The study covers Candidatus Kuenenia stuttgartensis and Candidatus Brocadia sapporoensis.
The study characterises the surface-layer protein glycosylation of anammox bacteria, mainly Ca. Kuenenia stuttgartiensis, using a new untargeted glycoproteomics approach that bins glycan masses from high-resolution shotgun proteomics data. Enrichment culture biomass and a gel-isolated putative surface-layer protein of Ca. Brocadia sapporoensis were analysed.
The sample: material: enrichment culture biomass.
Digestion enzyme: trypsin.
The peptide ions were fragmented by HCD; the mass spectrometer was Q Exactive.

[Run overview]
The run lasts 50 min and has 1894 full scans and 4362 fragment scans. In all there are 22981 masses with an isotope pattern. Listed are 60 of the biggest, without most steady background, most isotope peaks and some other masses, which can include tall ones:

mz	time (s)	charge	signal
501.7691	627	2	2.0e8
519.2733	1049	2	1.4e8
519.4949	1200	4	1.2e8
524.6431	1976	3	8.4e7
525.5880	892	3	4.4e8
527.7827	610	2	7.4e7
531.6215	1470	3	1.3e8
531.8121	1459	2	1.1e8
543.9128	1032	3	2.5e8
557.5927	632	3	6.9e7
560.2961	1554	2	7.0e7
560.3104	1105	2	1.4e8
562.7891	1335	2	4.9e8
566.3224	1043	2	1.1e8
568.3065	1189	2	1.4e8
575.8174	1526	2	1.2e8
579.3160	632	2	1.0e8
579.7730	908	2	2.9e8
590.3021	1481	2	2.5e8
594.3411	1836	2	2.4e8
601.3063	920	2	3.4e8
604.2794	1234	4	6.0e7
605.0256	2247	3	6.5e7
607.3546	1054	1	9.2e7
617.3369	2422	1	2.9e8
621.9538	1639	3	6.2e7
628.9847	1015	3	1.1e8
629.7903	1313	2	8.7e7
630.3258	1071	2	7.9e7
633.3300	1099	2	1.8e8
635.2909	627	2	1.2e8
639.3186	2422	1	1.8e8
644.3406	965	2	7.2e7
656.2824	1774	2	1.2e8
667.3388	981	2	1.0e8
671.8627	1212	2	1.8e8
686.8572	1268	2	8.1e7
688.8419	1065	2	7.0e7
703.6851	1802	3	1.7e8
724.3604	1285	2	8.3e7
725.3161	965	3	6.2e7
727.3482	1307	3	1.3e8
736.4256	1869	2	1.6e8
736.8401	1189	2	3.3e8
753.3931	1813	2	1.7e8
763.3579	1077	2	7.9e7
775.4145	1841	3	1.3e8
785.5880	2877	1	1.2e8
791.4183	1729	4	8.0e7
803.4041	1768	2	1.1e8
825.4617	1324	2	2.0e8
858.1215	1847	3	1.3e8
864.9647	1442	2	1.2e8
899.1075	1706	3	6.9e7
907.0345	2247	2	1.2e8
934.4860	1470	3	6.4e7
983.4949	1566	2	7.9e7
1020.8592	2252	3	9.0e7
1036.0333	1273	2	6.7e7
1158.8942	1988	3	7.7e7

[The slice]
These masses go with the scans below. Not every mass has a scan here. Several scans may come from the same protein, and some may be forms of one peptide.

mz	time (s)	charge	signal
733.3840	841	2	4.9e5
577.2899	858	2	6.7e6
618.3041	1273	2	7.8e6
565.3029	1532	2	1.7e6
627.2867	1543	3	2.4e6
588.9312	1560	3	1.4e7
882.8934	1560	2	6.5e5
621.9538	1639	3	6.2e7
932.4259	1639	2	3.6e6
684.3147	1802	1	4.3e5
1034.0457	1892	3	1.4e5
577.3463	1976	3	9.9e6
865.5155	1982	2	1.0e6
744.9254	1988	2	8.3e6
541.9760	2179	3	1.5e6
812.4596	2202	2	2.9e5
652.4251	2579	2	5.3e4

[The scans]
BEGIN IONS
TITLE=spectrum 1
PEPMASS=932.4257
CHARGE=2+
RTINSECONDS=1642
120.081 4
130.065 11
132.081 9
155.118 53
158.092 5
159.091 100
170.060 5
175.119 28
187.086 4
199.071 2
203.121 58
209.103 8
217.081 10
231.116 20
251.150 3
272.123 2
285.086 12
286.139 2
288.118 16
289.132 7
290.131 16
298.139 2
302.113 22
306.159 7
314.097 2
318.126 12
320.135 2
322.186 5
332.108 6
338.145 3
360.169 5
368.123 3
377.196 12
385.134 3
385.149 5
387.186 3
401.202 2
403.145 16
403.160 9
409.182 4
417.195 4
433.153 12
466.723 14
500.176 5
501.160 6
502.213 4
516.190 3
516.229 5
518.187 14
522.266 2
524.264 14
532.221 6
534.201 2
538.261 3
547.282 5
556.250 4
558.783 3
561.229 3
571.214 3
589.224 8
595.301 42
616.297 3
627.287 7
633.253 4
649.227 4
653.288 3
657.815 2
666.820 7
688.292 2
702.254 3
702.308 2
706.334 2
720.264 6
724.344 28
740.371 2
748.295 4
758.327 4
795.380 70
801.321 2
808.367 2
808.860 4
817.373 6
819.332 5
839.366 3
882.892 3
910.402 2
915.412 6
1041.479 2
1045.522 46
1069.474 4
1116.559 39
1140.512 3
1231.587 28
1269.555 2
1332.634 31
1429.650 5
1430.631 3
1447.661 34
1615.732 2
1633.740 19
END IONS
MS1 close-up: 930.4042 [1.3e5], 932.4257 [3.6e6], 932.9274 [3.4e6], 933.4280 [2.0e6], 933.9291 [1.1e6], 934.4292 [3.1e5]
Assignment: VMWDTDAIHAEAFAMR (prob. 99%)
Source protein: Putative outer membrane protein (OMP) (KSMBR1_1628, Q1PZX1, Kuenenia stuttgartiensis)
Peaks accounted for: imm. F (120.08); y1-NH3 (158.09); imm. W (159.09); y1 (175.12); internal DT-H2O (199.07); a2 (203.12); internal HA (209.10); internal DT (217.08); b2 (231.12); internal IH (251.15); internal AEA (272.12); internal TDA (288.12); y2-NH3 (289.13); internal MW-CO (290.13); internal WD (302.11); y2 (306.16); internal DTD-H2O (314.10); internal MW (318.13); internal HAE-H2O (320.14); internal AIH (322.19); internal DTD (332.11); internal HAE (338.15); y3-NH3 (360.17); y3 (377.20); internal WDT-H2O (385.15); internal TDAI (401.20); internal DTDA (403.15); internal WDT (403.16); internal HAEA (409.18); b3 (417.20); internal MWD (433.15); y8^2+ (466.72); internal WDTD (518.19); y4 (524.26); b4 (532.22); internal MWDT (534.20); y10^2+ (558.78); y5 (595.30); y11^2+ (616.30); y12-H2O^2+ (657.82); y12^2+ (666.82); y6-H2O (706.33); y6 (724.34); b6 (748.30); y7 (795.38); b7-H2O (801.32); y14-H2O^2+ (808.37); y14-NH3^2+ (808.86); y14^2+ (817.37); b7 (819.33); y15^2+ (882.89); y8-NH3 (915.41); a9 (1041.48); y9 (1045.52); b9 (1069.47); y10 (1116.56); b10 (1140.51); y11 (1231.59); b11 (1269.56); y12 (1332.63); y13-H2O (1429.65); y13-NH3 (1430.63); y13 (1447.66); y14-H2O (1615.73); y14 (1633.74)

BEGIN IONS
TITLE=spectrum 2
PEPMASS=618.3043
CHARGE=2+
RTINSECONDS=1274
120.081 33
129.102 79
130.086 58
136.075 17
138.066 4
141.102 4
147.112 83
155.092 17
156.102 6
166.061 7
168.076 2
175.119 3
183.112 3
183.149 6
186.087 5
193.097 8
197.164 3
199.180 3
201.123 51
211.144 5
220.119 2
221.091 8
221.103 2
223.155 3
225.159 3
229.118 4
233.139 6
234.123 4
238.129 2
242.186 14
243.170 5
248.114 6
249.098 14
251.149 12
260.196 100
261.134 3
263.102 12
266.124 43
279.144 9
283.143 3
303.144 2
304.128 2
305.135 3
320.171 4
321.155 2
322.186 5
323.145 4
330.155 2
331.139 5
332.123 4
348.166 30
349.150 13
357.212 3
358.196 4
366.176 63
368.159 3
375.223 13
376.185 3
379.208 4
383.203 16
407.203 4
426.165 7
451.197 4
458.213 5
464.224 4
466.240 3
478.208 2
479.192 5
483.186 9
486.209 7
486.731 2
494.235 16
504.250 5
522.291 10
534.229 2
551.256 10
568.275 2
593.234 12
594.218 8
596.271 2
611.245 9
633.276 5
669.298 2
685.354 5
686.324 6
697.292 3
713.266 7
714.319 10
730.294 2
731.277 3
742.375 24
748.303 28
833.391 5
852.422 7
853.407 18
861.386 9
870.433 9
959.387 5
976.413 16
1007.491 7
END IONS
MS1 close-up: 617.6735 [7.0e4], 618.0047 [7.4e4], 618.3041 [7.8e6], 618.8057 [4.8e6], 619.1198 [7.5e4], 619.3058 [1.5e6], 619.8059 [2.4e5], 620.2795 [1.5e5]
Assignment: DIHQGYFDLK (prob. 50%); or DLHQGYFDLK (prob. 50%)
I/L variants: identical fragment masses.
Source protein: Putative outer membrane protein (OMP) (KSMBR1_1628, Q1PZX1, Kuenenia stuttgartiensis)
Fragments explained for the first candidate: imm. F (120.08); y1-H2O (129.10); y1-NH3 (130.09); imm. Y (136.08); y1 (147.11); internal QG (186.09); internal GY-CO (193.10); a2 (201.12); internal GY (221.09); internal IH-CO (223.16); b2 (229.12); internal HQ-CO (238.13); y2-H2O (242.19); y2-NH3 (243.17); internal IH (251.15); y2 (260.20); internal FD (263.10); internal HQ (266.12); internal HQG (323.15); b3-H2O (348.17); b6-NH3^2+ (349.15); y3-H2O (357.21); y3-NH3 (358.20); b3 (366.18); internal GYF (368.16); y3 (375.22); internal FDL (376.19); internal IHQ (379.21); internal YFD (426.17); a4 (466.24); internal GYFD (483.19); internal HQGY (486.21); b4 (494.24); y8^2+ (504.25); y4 (522.29); b5-NH3 (534.23); b5 (551.26); y5 (685.35); a6 (686.32); b6-NH3 (697.29); b6 (714.32); y6 (742.38); a7 (833.39); y7-H2O (852.42); y7-NH3 (853.41); b7 (861.39); y7 (870.43); b8-NH3 (959.39); b8 (976.41); y8 (1007.49)

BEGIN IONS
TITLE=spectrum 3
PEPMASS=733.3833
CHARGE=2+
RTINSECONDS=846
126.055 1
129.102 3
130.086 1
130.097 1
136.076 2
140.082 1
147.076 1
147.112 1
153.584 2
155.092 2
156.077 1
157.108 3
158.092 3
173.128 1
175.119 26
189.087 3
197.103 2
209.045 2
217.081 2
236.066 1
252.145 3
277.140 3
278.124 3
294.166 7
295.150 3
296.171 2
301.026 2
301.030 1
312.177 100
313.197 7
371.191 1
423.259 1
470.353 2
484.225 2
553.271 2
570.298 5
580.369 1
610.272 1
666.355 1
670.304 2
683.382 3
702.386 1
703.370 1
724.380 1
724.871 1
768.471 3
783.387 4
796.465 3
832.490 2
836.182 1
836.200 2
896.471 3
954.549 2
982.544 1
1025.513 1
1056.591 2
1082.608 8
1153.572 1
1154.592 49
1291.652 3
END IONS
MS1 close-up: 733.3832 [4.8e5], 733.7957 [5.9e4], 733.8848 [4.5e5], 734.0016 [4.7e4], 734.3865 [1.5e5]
Assignment: VGRQEIIWGDHR (prob. 99%)
Source protein: Putative outer membrane protein (OMP) (KSMBR1_1628, Q1PZX1, Kuenenia stuttgartiensis)
Peaks accounted for: a2 (129.10); y1-H2O (157.11); y1-NH3 (158.09); y1 (175.12); y2-H2O (294.17); y2-NH3 (295.15); b3-NH3 (296.17); y2 (312.18); b3 (313.20); internal QEI (371.19); y4 (484.23); b5-NH3 (553.27); b5 (570.30); b6-NH3 (666.36); y5 (670.30); b6 (683.38); precursor-H2O^2+ (724.38); precursor-NH3^2+ (724.87); a7 (768.47); y6 (783.39); b7 (796.47); y7 (896.47); a8 (954.55); b8 (982.54); y8 (1025.51); y9 (1153.57); b10 (1154.59); b11 (1291.65)

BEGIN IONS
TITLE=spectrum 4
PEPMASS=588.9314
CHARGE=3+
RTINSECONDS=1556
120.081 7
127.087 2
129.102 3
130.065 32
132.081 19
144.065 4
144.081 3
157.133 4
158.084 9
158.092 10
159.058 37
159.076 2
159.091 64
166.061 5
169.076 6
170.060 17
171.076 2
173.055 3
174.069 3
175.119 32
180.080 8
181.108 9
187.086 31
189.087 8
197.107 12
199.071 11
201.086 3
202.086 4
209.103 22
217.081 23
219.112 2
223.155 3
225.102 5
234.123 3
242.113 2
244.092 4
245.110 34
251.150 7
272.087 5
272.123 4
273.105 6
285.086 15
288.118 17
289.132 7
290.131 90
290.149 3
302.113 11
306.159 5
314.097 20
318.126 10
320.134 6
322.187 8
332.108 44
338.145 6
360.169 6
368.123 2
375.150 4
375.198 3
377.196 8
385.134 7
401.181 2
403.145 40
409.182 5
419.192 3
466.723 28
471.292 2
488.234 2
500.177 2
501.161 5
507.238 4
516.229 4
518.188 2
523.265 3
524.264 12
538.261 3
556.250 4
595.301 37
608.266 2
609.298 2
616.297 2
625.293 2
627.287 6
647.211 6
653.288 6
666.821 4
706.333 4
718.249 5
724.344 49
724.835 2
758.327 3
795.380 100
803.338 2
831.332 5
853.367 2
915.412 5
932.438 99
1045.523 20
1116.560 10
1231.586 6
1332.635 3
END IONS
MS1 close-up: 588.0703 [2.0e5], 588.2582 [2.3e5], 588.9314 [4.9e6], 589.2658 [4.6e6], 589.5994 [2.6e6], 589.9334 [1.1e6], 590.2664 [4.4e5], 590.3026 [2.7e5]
Against scan 1, the neutral mass is about 99.06 Da lighter. Shared peaks include scan 1's y7, y8^2+, y9, y10, y11, y11^2+, y12 and y12^2+. Moved by the same mass: that scan's b3 to 318.13 (b2 here).
Assignment: MWDTDAIHAEAFAMR (prob. 98%)
Source protein: Putative outer membrane protein (OMP) (KSMBR1_1628, Q1PZX1, Kuenenia stuttgartiensis)
Peaks accounted for: imm. F (120.08); y1-NH3 (158.09); imm. W (159.09); y1 (175.12); internal HA-CO (181.11); internal DT-CO (189.09); internal DT-H2O (199.07); internal AE (201.09); internal HA (209.10); internal DT (217.08); internal AF (219.11); internal IH-CO (223.16); internal IH (251.15); internal AEA (272.12); internal TDA (288.12); y2-NH3 (289.13); a2 (290.13); internal AFA (290.15); internal WD (302.11); y2 (306.16); internal DTD-H2O (314.10); b2 (318.13); internal HAE-H2O (320.13); internal AIH (322.19); internal DTD (332.11); internal HAE (338.15); y3-NH3 (360.17); y3 (377.20); internal DTDA (403.15); internal HAEA (409.18); internal AEAF (419.19); y8^2+ (466.72); y4-NH3 (507.24); internal WDTD (518.19); y9^2+ (523.27); y4 (524.26); y5 (595.30); y11^2+ (616.30); y12^2+ (666.82); y6-H2O (706.33); y6 (724.34); y7 (795.38); y8-NH3 (915.41); y8 (932.44); y9 (1045.52); y10 (1116.56); y11 (1231.59); y12 (1332.64)

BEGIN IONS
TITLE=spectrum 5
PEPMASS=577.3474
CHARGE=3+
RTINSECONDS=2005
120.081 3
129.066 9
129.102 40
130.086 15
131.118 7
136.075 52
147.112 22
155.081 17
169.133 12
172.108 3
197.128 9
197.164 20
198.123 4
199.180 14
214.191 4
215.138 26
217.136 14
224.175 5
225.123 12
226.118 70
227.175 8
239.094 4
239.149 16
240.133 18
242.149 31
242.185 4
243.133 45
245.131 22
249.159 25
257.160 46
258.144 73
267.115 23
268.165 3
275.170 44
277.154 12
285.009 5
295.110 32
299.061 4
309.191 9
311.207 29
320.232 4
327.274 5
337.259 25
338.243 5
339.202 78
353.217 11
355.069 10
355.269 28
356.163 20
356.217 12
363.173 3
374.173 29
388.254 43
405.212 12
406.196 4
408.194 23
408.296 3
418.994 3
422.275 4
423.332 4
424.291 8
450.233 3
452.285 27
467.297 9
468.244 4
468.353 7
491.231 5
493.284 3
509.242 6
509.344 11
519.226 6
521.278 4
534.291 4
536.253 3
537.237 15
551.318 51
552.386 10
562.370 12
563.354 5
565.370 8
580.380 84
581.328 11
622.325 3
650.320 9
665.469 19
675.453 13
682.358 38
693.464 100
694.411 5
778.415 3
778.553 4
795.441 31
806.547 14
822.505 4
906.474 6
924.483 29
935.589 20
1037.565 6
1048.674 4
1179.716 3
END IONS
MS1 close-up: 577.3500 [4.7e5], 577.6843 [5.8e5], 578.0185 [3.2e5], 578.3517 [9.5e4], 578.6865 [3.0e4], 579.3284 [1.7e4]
Assignment: KLLPGALIELMYIQK (prob. 99%)
Source protein: Putative outer membrane protein (OMP) (KSMBR1_1628, Q1PZX1, Kuenenia stuttgartiensis)
Peaks accounted for: internal GA (129.07); y1-H2O (129.10); y1-NH3 (130.09); imm. Y (136.08); y1 (147.11); internal PG (155.08); b3-H2O^2+ (169.13); internal LL-CO (199.18); a2 (214.19); internal IE-CO (215.14); internal LM-CO (217.14); b2-H2O (224.18); internal IE-H2O (225.12); internal PGA (226.12); internal LL (227.18); internal IQ (242.15); b2 (242.19); internal IE (243.13); internal LM (245.13); internal YI-CO (249.16); y2-H2O (257.16); y2-NH3 (258.14); internal MY-CO (267.12); internal LPG (268.17); y2 (275.17); internal YI (277.15); internal MY (295.11); a3 (327.27); b3-H2O (337.26); b3-NH3 (338.24); internal LPGA (339.20); b3 (355.27); internal ELM-H2O (356.16); internal LIE (356.22); internal ELM (374.17); y3 (388.25); internal YIQ (405.21); internal LMY (408.19); internal PGALI (452.29); b5 (509.34); internal LMYI (521.28); y4-NH3 (534.29); internal MYIQ (536.25); internal ELMY (537.24); y4 (551.32); a6 (552.39); b6-H2O (562.37); b6-NH3 (563.35); b6 (580.38); internal PGALIE (581.33); a7 (665.47); b7-H2O (675.45); y5 (682.36); b7 (693.46); y6-NH3 (778.42); a8 (778.55); y6 (795.44); b8 (806.55); y7-H2O (906.47); y7 (924.48); b9 (935.59); y8 (1037.57); b10 (1048.67); b11 (1179.72)

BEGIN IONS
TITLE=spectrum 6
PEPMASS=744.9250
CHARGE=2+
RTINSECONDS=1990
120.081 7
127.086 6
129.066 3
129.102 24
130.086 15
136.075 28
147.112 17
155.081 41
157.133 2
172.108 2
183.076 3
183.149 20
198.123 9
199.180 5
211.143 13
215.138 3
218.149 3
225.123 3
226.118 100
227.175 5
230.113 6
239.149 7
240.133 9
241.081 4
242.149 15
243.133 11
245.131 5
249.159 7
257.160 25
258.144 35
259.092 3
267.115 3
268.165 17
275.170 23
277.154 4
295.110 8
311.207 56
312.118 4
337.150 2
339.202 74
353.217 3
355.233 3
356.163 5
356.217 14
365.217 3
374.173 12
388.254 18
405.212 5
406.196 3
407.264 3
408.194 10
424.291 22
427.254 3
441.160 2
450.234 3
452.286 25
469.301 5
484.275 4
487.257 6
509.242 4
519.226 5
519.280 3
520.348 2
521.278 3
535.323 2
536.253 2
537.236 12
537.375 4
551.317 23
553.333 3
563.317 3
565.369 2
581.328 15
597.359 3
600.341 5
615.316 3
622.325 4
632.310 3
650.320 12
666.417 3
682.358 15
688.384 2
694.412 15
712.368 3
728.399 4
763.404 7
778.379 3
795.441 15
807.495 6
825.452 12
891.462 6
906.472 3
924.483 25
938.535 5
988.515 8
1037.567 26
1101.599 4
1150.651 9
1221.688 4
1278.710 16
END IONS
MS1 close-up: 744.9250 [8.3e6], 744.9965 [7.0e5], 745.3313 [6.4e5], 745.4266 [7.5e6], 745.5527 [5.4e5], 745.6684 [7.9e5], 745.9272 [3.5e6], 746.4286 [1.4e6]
Compared with scan 5, this peptide measures about 241.18 Da lighter. Recurring here: that scan's y1, y2, y3, y4, y5, y6, y7 and y8. Shifted by that mass: scan 5's b5 to 268.17 (b3 here), b6 to 339.20 (b4 here), b7 to 452.29 (b5 here), b8 to 565.37 (b6 here), b9 to 694.41 (b7 here).
Assignment: LPGALIELMYIQK (prob. 99%)
Source protein: Putative outer membrane protein (OMP) (KSMBR1_1628, Q1PZX1, Kuenenia stuttgartiensis)
Peaks accounted for: internal PG-CO (127.09); internal GA (129.07); y1-H2O (129.10); y1-NH3 (130.09); imm. Y (136.08); y1 (147.11); internal PG (155.08); a2 (183.15); internal LI-CO (199.18); b2 (211.14); internal IE-CO (215.14); internal IE-H2O (225.12); internal PGA (226.12); internal LI (227.18); internal IQ (242.15); internal IE (243.13); internal LM (245.13); internal YI-CO (249.16); y2-H2O (257.16); y2-NH3 (258.14); internal MY-CO (267.12); b3 (268.17); y2 (275.17); internal YI (277.15); internal MY (295.11); a4 (311.21); b4 (339.20); internal GALI (355.23); internal ELM-H2O (356.16); internal LIE (356.22); internal ELM (374.17); y3 (388.25); internal YIQ (405.21); internal LMY (408.19); a5 (424.29); internal ALIE (427.25); b5 (452.29); internal LIEL (469.30); internal IELM (487.26); internal LMYI (521.28); internal MYIQ (536.25); internal ELMY (537.24); a6 (537.38); y4 (551.32); b6 (565.37); internal PGALIE (581.33); a7 (666.42); y5 (682.36); y12^2+ (688.38); b7 (694.41); y6 (795.44); b8 (807.50); y7-H2O (906.47); y7 (924.48); b9 (938.54); y8 (1037.57); b10 (1101.60); y9 (1150.65); y10 (1221.69); y11 (1278.71)

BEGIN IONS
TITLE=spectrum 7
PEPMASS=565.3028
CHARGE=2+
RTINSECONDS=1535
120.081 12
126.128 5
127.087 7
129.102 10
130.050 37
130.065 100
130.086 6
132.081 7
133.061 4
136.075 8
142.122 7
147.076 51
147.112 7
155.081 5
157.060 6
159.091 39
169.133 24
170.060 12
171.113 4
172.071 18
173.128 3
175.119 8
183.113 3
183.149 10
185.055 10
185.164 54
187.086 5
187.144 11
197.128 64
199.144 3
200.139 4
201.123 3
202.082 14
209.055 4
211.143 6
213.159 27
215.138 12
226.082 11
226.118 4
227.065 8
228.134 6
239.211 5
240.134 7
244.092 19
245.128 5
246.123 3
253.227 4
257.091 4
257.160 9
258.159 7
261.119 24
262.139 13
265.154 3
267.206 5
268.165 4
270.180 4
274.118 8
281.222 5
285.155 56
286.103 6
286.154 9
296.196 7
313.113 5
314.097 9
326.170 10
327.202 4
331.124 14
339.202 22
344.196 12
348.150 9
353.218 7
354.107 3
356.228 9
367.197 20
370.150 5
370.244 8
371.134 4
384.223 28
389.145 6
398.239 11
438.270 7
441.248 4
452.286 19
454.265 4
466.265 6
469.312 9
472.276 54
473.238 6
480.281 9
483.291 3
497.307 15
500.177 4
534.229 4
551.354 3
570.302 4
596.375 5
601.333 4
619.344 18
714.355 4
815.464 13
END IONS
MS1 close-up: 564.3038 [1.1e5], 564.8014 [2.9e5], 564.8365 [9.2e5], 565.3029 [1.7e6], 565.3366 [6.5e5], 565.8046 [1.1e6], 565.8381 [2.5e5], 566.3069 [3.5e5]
Assignment: VIGNLVWSNQ (prob. 99%)
Source protein: Putative outer membrane protein (OMP) (KSMBR1_1628, Q1PZX1, Kuenenia stuttgartiensis)
Peaks accounted for: y1-NH3 (130.05); y1 (147.08); imm. W (159.09); a2 (185.16); b2 (213.16); y2-NH3 (244.09); y2 (261.12); b3 (270.18); internal IGN (285.16); internal NLV (327.20); y3-NH3 (331.12); y3 (348.15); a4 (356.23); b4-NH3 (367.20); b4 (384.22); internal IGNL (398.24); a5 (469.31); b5-NH3 (480.28); b5 (497.31); y4 (534.23); b6 (596.38)

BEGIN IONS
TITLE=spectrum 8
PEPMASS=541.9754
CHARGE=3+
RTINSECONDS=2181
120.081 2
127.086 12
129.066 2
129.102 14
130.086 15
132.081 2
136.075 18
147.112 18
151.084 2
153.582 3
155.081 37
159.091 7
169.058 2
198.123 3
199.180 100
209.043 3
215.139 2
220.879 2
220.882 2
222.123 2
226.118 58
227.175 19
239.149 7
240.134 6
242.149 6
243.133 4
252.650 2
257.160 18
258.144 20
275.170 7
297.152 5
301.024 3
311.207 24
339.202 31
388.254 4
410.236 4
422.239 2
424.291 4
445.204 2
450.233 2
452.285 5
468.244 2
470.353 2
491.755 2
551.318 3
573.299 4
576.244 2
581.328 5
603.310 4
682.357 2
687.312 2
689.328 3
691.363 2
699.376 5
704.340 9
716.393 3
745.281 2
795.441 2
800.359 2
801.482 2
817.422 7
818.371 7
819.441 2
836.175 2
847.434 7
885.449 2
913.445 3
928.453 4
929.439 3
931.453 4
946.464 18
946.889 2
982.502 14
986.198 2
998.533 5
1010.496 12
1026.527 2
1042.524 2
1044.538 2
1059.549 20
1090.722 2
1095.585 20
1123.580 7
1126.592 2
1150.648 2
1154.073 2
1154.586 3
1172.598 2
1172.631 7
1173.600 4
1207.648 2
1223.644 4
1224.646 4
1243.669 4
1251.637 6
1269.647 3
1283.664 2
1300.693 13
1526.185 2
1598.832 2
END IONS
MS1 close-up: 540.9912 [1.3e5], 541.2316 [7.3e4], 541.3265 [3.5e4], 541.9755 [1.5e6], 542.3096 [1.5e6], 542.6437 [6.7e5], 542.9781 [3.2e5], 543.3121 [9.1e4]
Compared with scan 5, this peptide measures about 106.12 Da lighter. The peaks in common include that scan's y1, y2, y3, y4, y5 and y6.
Assignment: LLPGALIELMYIQK with a sodium ion in place of a proton (+21.982 Da); the site is not settled (prob. 90%)
Source protein: Putative outer membrane protein (OMP) (KSMBR1_1628, Q1PZX1, Kuenenia stuttgartiensis)
Peaks accounted for: y1-H2O (129.10); y1-NH3 (130.09); imm. Y (136.08); y1 (147.11); a2 (199.18); internal PGA (226.12); b2 (227.18); internal GAL (242.15); y2-H2O (257.16); y2-NH3 (258.14); y2 (275.17); internal LPGA (339.20); y3 (388.25); a5 (424.29); b5 (452.29); y4 (551.32); internal PGALIE(na) (603.31); y5 (682.36); y12^2+ (699.38); y6 (795.44); y7-H2O (928.45); y7-NH3 (929.44); y7 (946.46); y8-NH3 (1042.52); y8 (1059.55); y9 (1172.63); y10 (1243.67); y11-NH3 (1283.66); y11 (1300.69)

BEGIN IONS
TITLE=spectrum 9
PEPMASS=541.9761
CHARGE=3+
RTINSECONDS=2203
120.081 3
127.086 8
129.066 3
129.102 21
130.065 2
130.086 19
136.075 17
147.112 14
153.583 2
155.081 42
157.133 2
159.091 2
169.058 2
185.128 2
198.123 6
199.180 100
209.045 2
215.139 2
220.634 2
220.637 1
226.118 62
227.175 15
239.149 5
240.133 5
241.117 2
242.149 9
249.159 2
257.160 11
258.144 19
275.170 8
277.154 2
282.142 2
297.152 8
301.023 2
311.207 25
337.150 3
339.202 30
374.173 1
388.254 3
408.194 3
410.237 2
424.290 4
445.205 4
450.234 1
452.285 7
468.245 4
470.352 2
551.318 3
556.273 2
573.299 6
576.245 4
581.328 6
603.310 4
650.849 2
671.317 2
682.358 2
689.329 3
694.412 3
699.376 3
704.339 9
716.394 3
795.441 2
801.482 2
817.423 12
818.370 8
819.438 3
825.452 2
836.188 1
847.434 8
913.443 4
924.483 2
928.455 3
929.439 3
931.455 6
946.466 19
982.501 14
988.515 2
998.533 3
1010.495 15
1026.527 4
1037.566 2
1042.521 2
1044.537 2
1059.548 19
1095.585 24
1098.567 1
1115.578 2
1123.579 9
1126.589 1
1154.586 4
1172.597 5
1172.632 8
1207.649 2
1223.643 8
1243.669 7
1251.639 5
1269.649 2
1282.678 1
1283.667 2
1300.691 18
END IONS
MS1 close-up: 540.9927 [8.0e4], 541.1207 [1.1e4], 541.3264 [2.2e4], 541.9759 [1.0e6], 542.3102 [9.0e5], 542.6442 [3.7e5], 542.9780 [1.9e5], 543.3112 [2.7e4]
Same precursor as scan 8 and at about the same time. The peaks in common include that scan's y5, y6, y7, y8, y9, y10, y11 and y12^2+.
Assignment: LLPGALIELMYIQK plus a sodium ion in place of a proton (+21.982 Da), site not determined (prob. 90%)
Source protein: Putative outer membrane protein (OMP) (KSMBR1_1628, Q1PZX1, Kuenenia stuttgartiensis)
Peaks accounted for: y1-H2O (129.10); y1-NH3 (130.09); imm. Y (136.08); y1 (147.11); a2 (199.18); internal PGA (226.12); b2 (227.18); internal GAL (242.15); y2-H2O (257.16); y2-NH3 (258.14); y2 (275.17); internal LPGA (339.20); y3 (388.25); internal LMY (408.19); a5 (424.29); b5 (452.29); y4 (551.32); internal PGALIE(na) (603.31); y11^2+ (650.85); y5 (682.36); y12^2+ (699.38); y6 (795.44); y7-H2O (928.46); y7-NH3 (929.44); y7 (946.47); y8-NH3 (1042.52); y8 (1059.55); y9 (1172.63); y10 (1243.67); y11-H2O (1282.68); y11-NH3 (1283.67); y11 (1300.69)

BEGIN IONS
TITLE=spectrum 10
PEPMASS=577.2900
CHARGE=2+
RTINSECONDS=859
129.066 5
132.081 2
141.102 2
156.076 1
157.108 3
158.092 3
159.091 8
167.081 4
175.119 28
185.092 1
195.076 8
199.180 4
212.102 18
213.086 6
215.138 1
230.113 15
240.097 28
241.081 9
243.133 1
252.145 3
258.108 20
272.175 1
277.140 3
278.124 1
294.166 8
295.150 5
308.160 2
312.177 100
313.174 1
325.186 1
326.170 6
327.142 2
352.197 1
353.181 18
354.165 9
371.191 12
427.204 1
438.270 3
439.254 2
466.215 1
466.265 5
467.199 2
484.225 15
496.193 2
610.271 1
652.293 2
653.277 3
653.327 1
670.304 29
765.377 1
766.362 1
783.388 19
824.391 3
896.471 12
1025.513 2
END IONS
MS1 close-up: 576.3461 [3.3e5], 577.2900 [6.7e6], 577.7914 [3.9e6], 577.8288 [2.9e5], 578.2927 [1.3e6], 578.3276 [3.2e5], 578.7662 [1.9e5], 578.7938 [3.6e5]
Relative to scan 3, the neutral mass is about 312.19 Da lighter. Shared peaks include that scan's y1, y2, y4, y5, y6, y7 and y8. Shifted by that mass: scan 3's b5 to 258.11 (b2 here), b6 to 371.19 (b3 here).
Assignment: QEIIWGDHR (prob. 99%)
Source protein: Putative outer membrane protein (OMP) (KSMBR1_1628, Q1PZX1, Kuenenia stuttgartiensis)
Peaks accounted for: y1-H2O (157.11); y1-NH3 (158.09); imm. W (159.09); y1 (175.12); internal EI-CO (215.14); a2 (230.11); b2-H2O (240.10); b2-NH3 (241.08); internal EI (243.13); b2 (258.11); y2-H2O (294.17); y2-NH3 (295.15); y2 (312.18); y5-NH3^2+ (327.14); b3-H2O (353.18); b3-NH3 (354.17); b3 (371.19); y3 (427.20); y4-H2O (466.22); b4-H2O (466.27); y4-NH3 (467.20); y4 (484.23); internal WGDH (496.19); y5-H2O (652.29); y5-NH3 (653.28); b5-NH3 (653.33); y5 (670.30); y6-H2O (765.38); y6-NH3 (766.36); y6 (783.39); b7-H2O (824.39); y7 (896.47); y8 (1025.51)

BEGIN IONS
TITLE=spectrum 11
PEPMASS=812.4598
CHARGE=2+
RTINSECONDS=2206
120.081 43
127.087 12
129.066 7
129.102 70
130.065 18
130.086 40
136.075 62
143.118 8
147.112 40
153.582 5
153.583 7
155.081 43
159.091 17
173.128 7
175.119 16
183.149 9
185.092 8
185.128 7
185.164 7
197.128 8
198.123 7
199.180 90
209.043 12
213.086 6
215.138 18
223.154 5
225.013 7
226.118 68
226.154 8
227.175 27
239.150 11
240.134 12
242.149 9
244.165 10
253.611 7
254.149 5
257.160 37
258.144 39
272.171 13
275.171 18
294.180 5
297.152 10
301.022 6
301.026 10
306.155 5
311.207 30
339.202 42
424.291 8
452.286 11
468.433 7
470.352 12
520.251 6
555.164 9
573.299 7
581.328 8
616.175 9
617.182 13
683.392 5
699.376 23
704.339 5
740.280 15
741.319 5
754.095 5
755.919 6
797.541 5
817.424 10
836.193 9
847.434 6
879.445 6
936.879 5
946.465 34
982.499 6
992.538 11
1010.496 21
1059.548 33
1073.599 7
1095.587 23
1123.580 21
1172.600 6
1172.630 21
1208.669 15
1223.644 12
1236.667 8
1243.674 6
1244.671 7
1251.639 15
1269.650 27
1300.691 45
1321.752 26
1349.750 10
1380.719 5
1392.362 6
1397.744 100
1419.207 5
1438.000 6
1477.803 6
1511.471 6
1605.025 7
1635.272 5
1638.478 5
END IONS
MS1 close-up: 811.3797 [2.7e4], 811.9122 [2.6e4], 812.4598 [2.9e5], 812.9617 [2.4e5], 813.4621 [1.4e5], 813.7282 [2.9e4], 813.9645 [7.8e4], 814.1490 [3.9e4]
The same neutral mass and time as scan 8, whose b5, y2, y7, y8, y9, y10, y11 and y12^2+ are here too. So this is probably the same peptide, although on its own this scan gives no match.
Assignment: not identified

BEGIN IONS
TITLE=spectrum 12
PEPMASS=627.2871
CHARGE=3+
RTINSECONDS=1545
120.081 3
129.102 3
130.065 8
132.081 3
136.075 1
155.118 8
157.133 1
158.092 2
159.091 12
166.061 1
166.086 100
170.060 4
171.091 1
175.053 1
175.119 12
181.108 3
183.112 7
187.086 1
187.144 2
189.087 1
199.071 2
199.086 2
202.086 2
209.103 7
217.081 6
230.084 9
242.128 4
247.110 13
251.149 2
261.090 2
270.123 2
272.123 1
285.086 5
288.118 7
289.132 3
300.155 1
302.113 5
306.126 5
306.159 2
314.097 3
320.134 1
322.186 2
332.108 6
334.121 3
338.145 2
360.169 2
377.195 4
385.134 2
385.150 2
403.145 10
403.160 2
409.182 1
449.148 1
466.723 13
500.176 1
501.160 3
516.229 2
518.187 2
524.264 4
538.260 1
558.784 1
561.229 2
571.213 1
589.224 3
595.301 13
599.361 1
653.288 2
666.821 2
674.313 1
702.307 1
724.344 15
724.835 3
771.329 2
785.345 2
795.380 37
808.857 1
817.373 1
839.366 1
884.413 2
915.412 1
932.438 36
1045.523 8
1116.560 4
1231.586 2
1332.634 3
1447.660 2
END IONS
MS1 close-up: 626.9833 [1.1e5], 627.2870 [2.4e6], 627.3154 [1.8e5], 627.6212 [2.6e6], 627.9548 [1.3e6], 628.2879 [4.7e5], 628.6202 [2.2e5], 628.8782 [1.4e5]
Compared with scan 1, this peptide measures about 16.00 Da heavier. Recurring here: scan 1's y9, y10, y10^2+, y11, y12, y12^2+, y13 and y14^2+. Moved by the same mass: scan 1's b2 to 247.11.
Assignment: VM(ox)WDTDAIHAEAFAMR (prob. 99%)
Source protein: Putative outer membrane protein (OMP) (KSMBR1_1628, Q1PZX1, Kuenenia stuttgartiensis)
Peaks accounted for: imm. F (120.08); y1-NH3 (158.09); imm. W (159.09); y1 (175.12); internal HA-CO (181.11); b2-CH4SO (183.11); internal DT-CO (189.09); internal DT-H2O (199.07); internal HA (209.10); internal DT (217.08); b2 (247.11); internal IH (251.15); internal AEA (272.12); internal TDA (288.12); y2-NH3 (289.13); internal DAI (300.16); internal WD (302.11); internal M(ox)W-CO (306.13); y2 (306.16); internal DTD-H2O (314.10); internal HAE-H2O (320.13); internal AIH (322.19); internal DTD (332.11); internal M(ox)W (334.12); internal HAE (338.15); y3-NH3 (360.17); y3 (377.20); internal WDT-H2O (385.15); internal DTDA (403.15); internal WDT (403.16); internal HAEA (409.18); internal M(ox)WD (449.15); y8^2+ (466.72); internal WDTD (518.19); y4 (524.26); y10^2+ (558.78); y5 (595.30); y12^2+ (666.82); y6 (724.34); b7-CH4SO (771.33); y7 (795.38); y14-NH3^2+ (808.86); y14^2+ (817.37); b8-CH4SO (884.41); y8-NH3 (915.41); y8 (932.44); y9 (1045.52); y10 (1116.56); y11 (1231.59); y12 (1332.63); y13 (1447.66)

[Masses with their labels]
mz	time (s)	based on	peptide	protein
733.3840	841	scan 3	VGRQEIIWGDHR	Putative outer membrane protein (OMP) (Q1PZX1)
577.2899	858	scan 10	QEIIWGDHR	Putative outer membrane protein (OMP) (Q1PZX1)
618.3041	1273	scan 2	DIHQGYFDLK (I or L uncertain)	Putative outer membrane protein (OMP) (Q1PZX1)
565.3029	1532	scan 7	VIGNLVWSNQ	Putative outer membrane protein (OMP) (Q1PZX1)
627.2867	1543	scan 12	VM(ox)WDTDAIHAEAFAMR	Putative outer membrane protein (OMP) (Q1PZX1)
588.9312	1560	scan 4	MWDTDAIHAEAFAMR	Putative outer membrane protein (OMP) (Q1PZX1)
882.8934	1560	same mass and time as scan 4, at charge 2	MWDTDAIHAEAFAMR	Putative outer membrane protein (OMP) (Q1PZX1)
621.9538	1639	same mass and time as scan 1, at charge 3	VMWDTDAIHAEAFAMR	Putative outer membrane protein (OMP) (Q1PZX1)
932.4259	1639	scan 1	VMWDTDAIHAEAFAMR	Putative outer membrane protein (OMP) (Q1PZX1)
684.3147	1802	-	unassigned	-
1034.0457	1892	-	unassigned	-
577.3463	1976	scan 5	KLLPGALIELMYIQK	Putative outer membrane protein (OMP) (Q1PZX1)
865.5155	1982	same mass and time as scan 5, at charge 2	KLLPGALIELMYIQK	Putative outer membrane protein (OMP) (Q1PZX1)
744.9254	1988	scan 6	LPGALIELMYIQK	Putative outer membrane protein (OMP) (Q1PZX1)
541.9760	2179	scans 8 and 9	LLPGALIELMYIQK + a sodium ion in place of a proton (+21.982 Da) (site open)	Putative outer membrane protein (OMP) (Q1PZX1)
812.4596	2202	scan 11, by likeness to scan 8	LLPGALIELMYIQK and a sodium ion in place of a proton (+21.982 Da), position not fixed by the fragments	Putative outer membrane protein (OMP) (Q1PZX1)
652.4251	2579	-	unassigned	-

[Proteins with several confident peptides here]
- Scans 1, 2, 3, 4, 5, 6, 7, 8, 9, 10 and 12: 9 peptides of Putative outer membrane protein (OMP) (KSMBR1_1628, Q1PZX1, Kuenenia stuttgartiensis). These scans cover residues 217-226, 237-258, 267-282 and 312-326 of its 556 residues.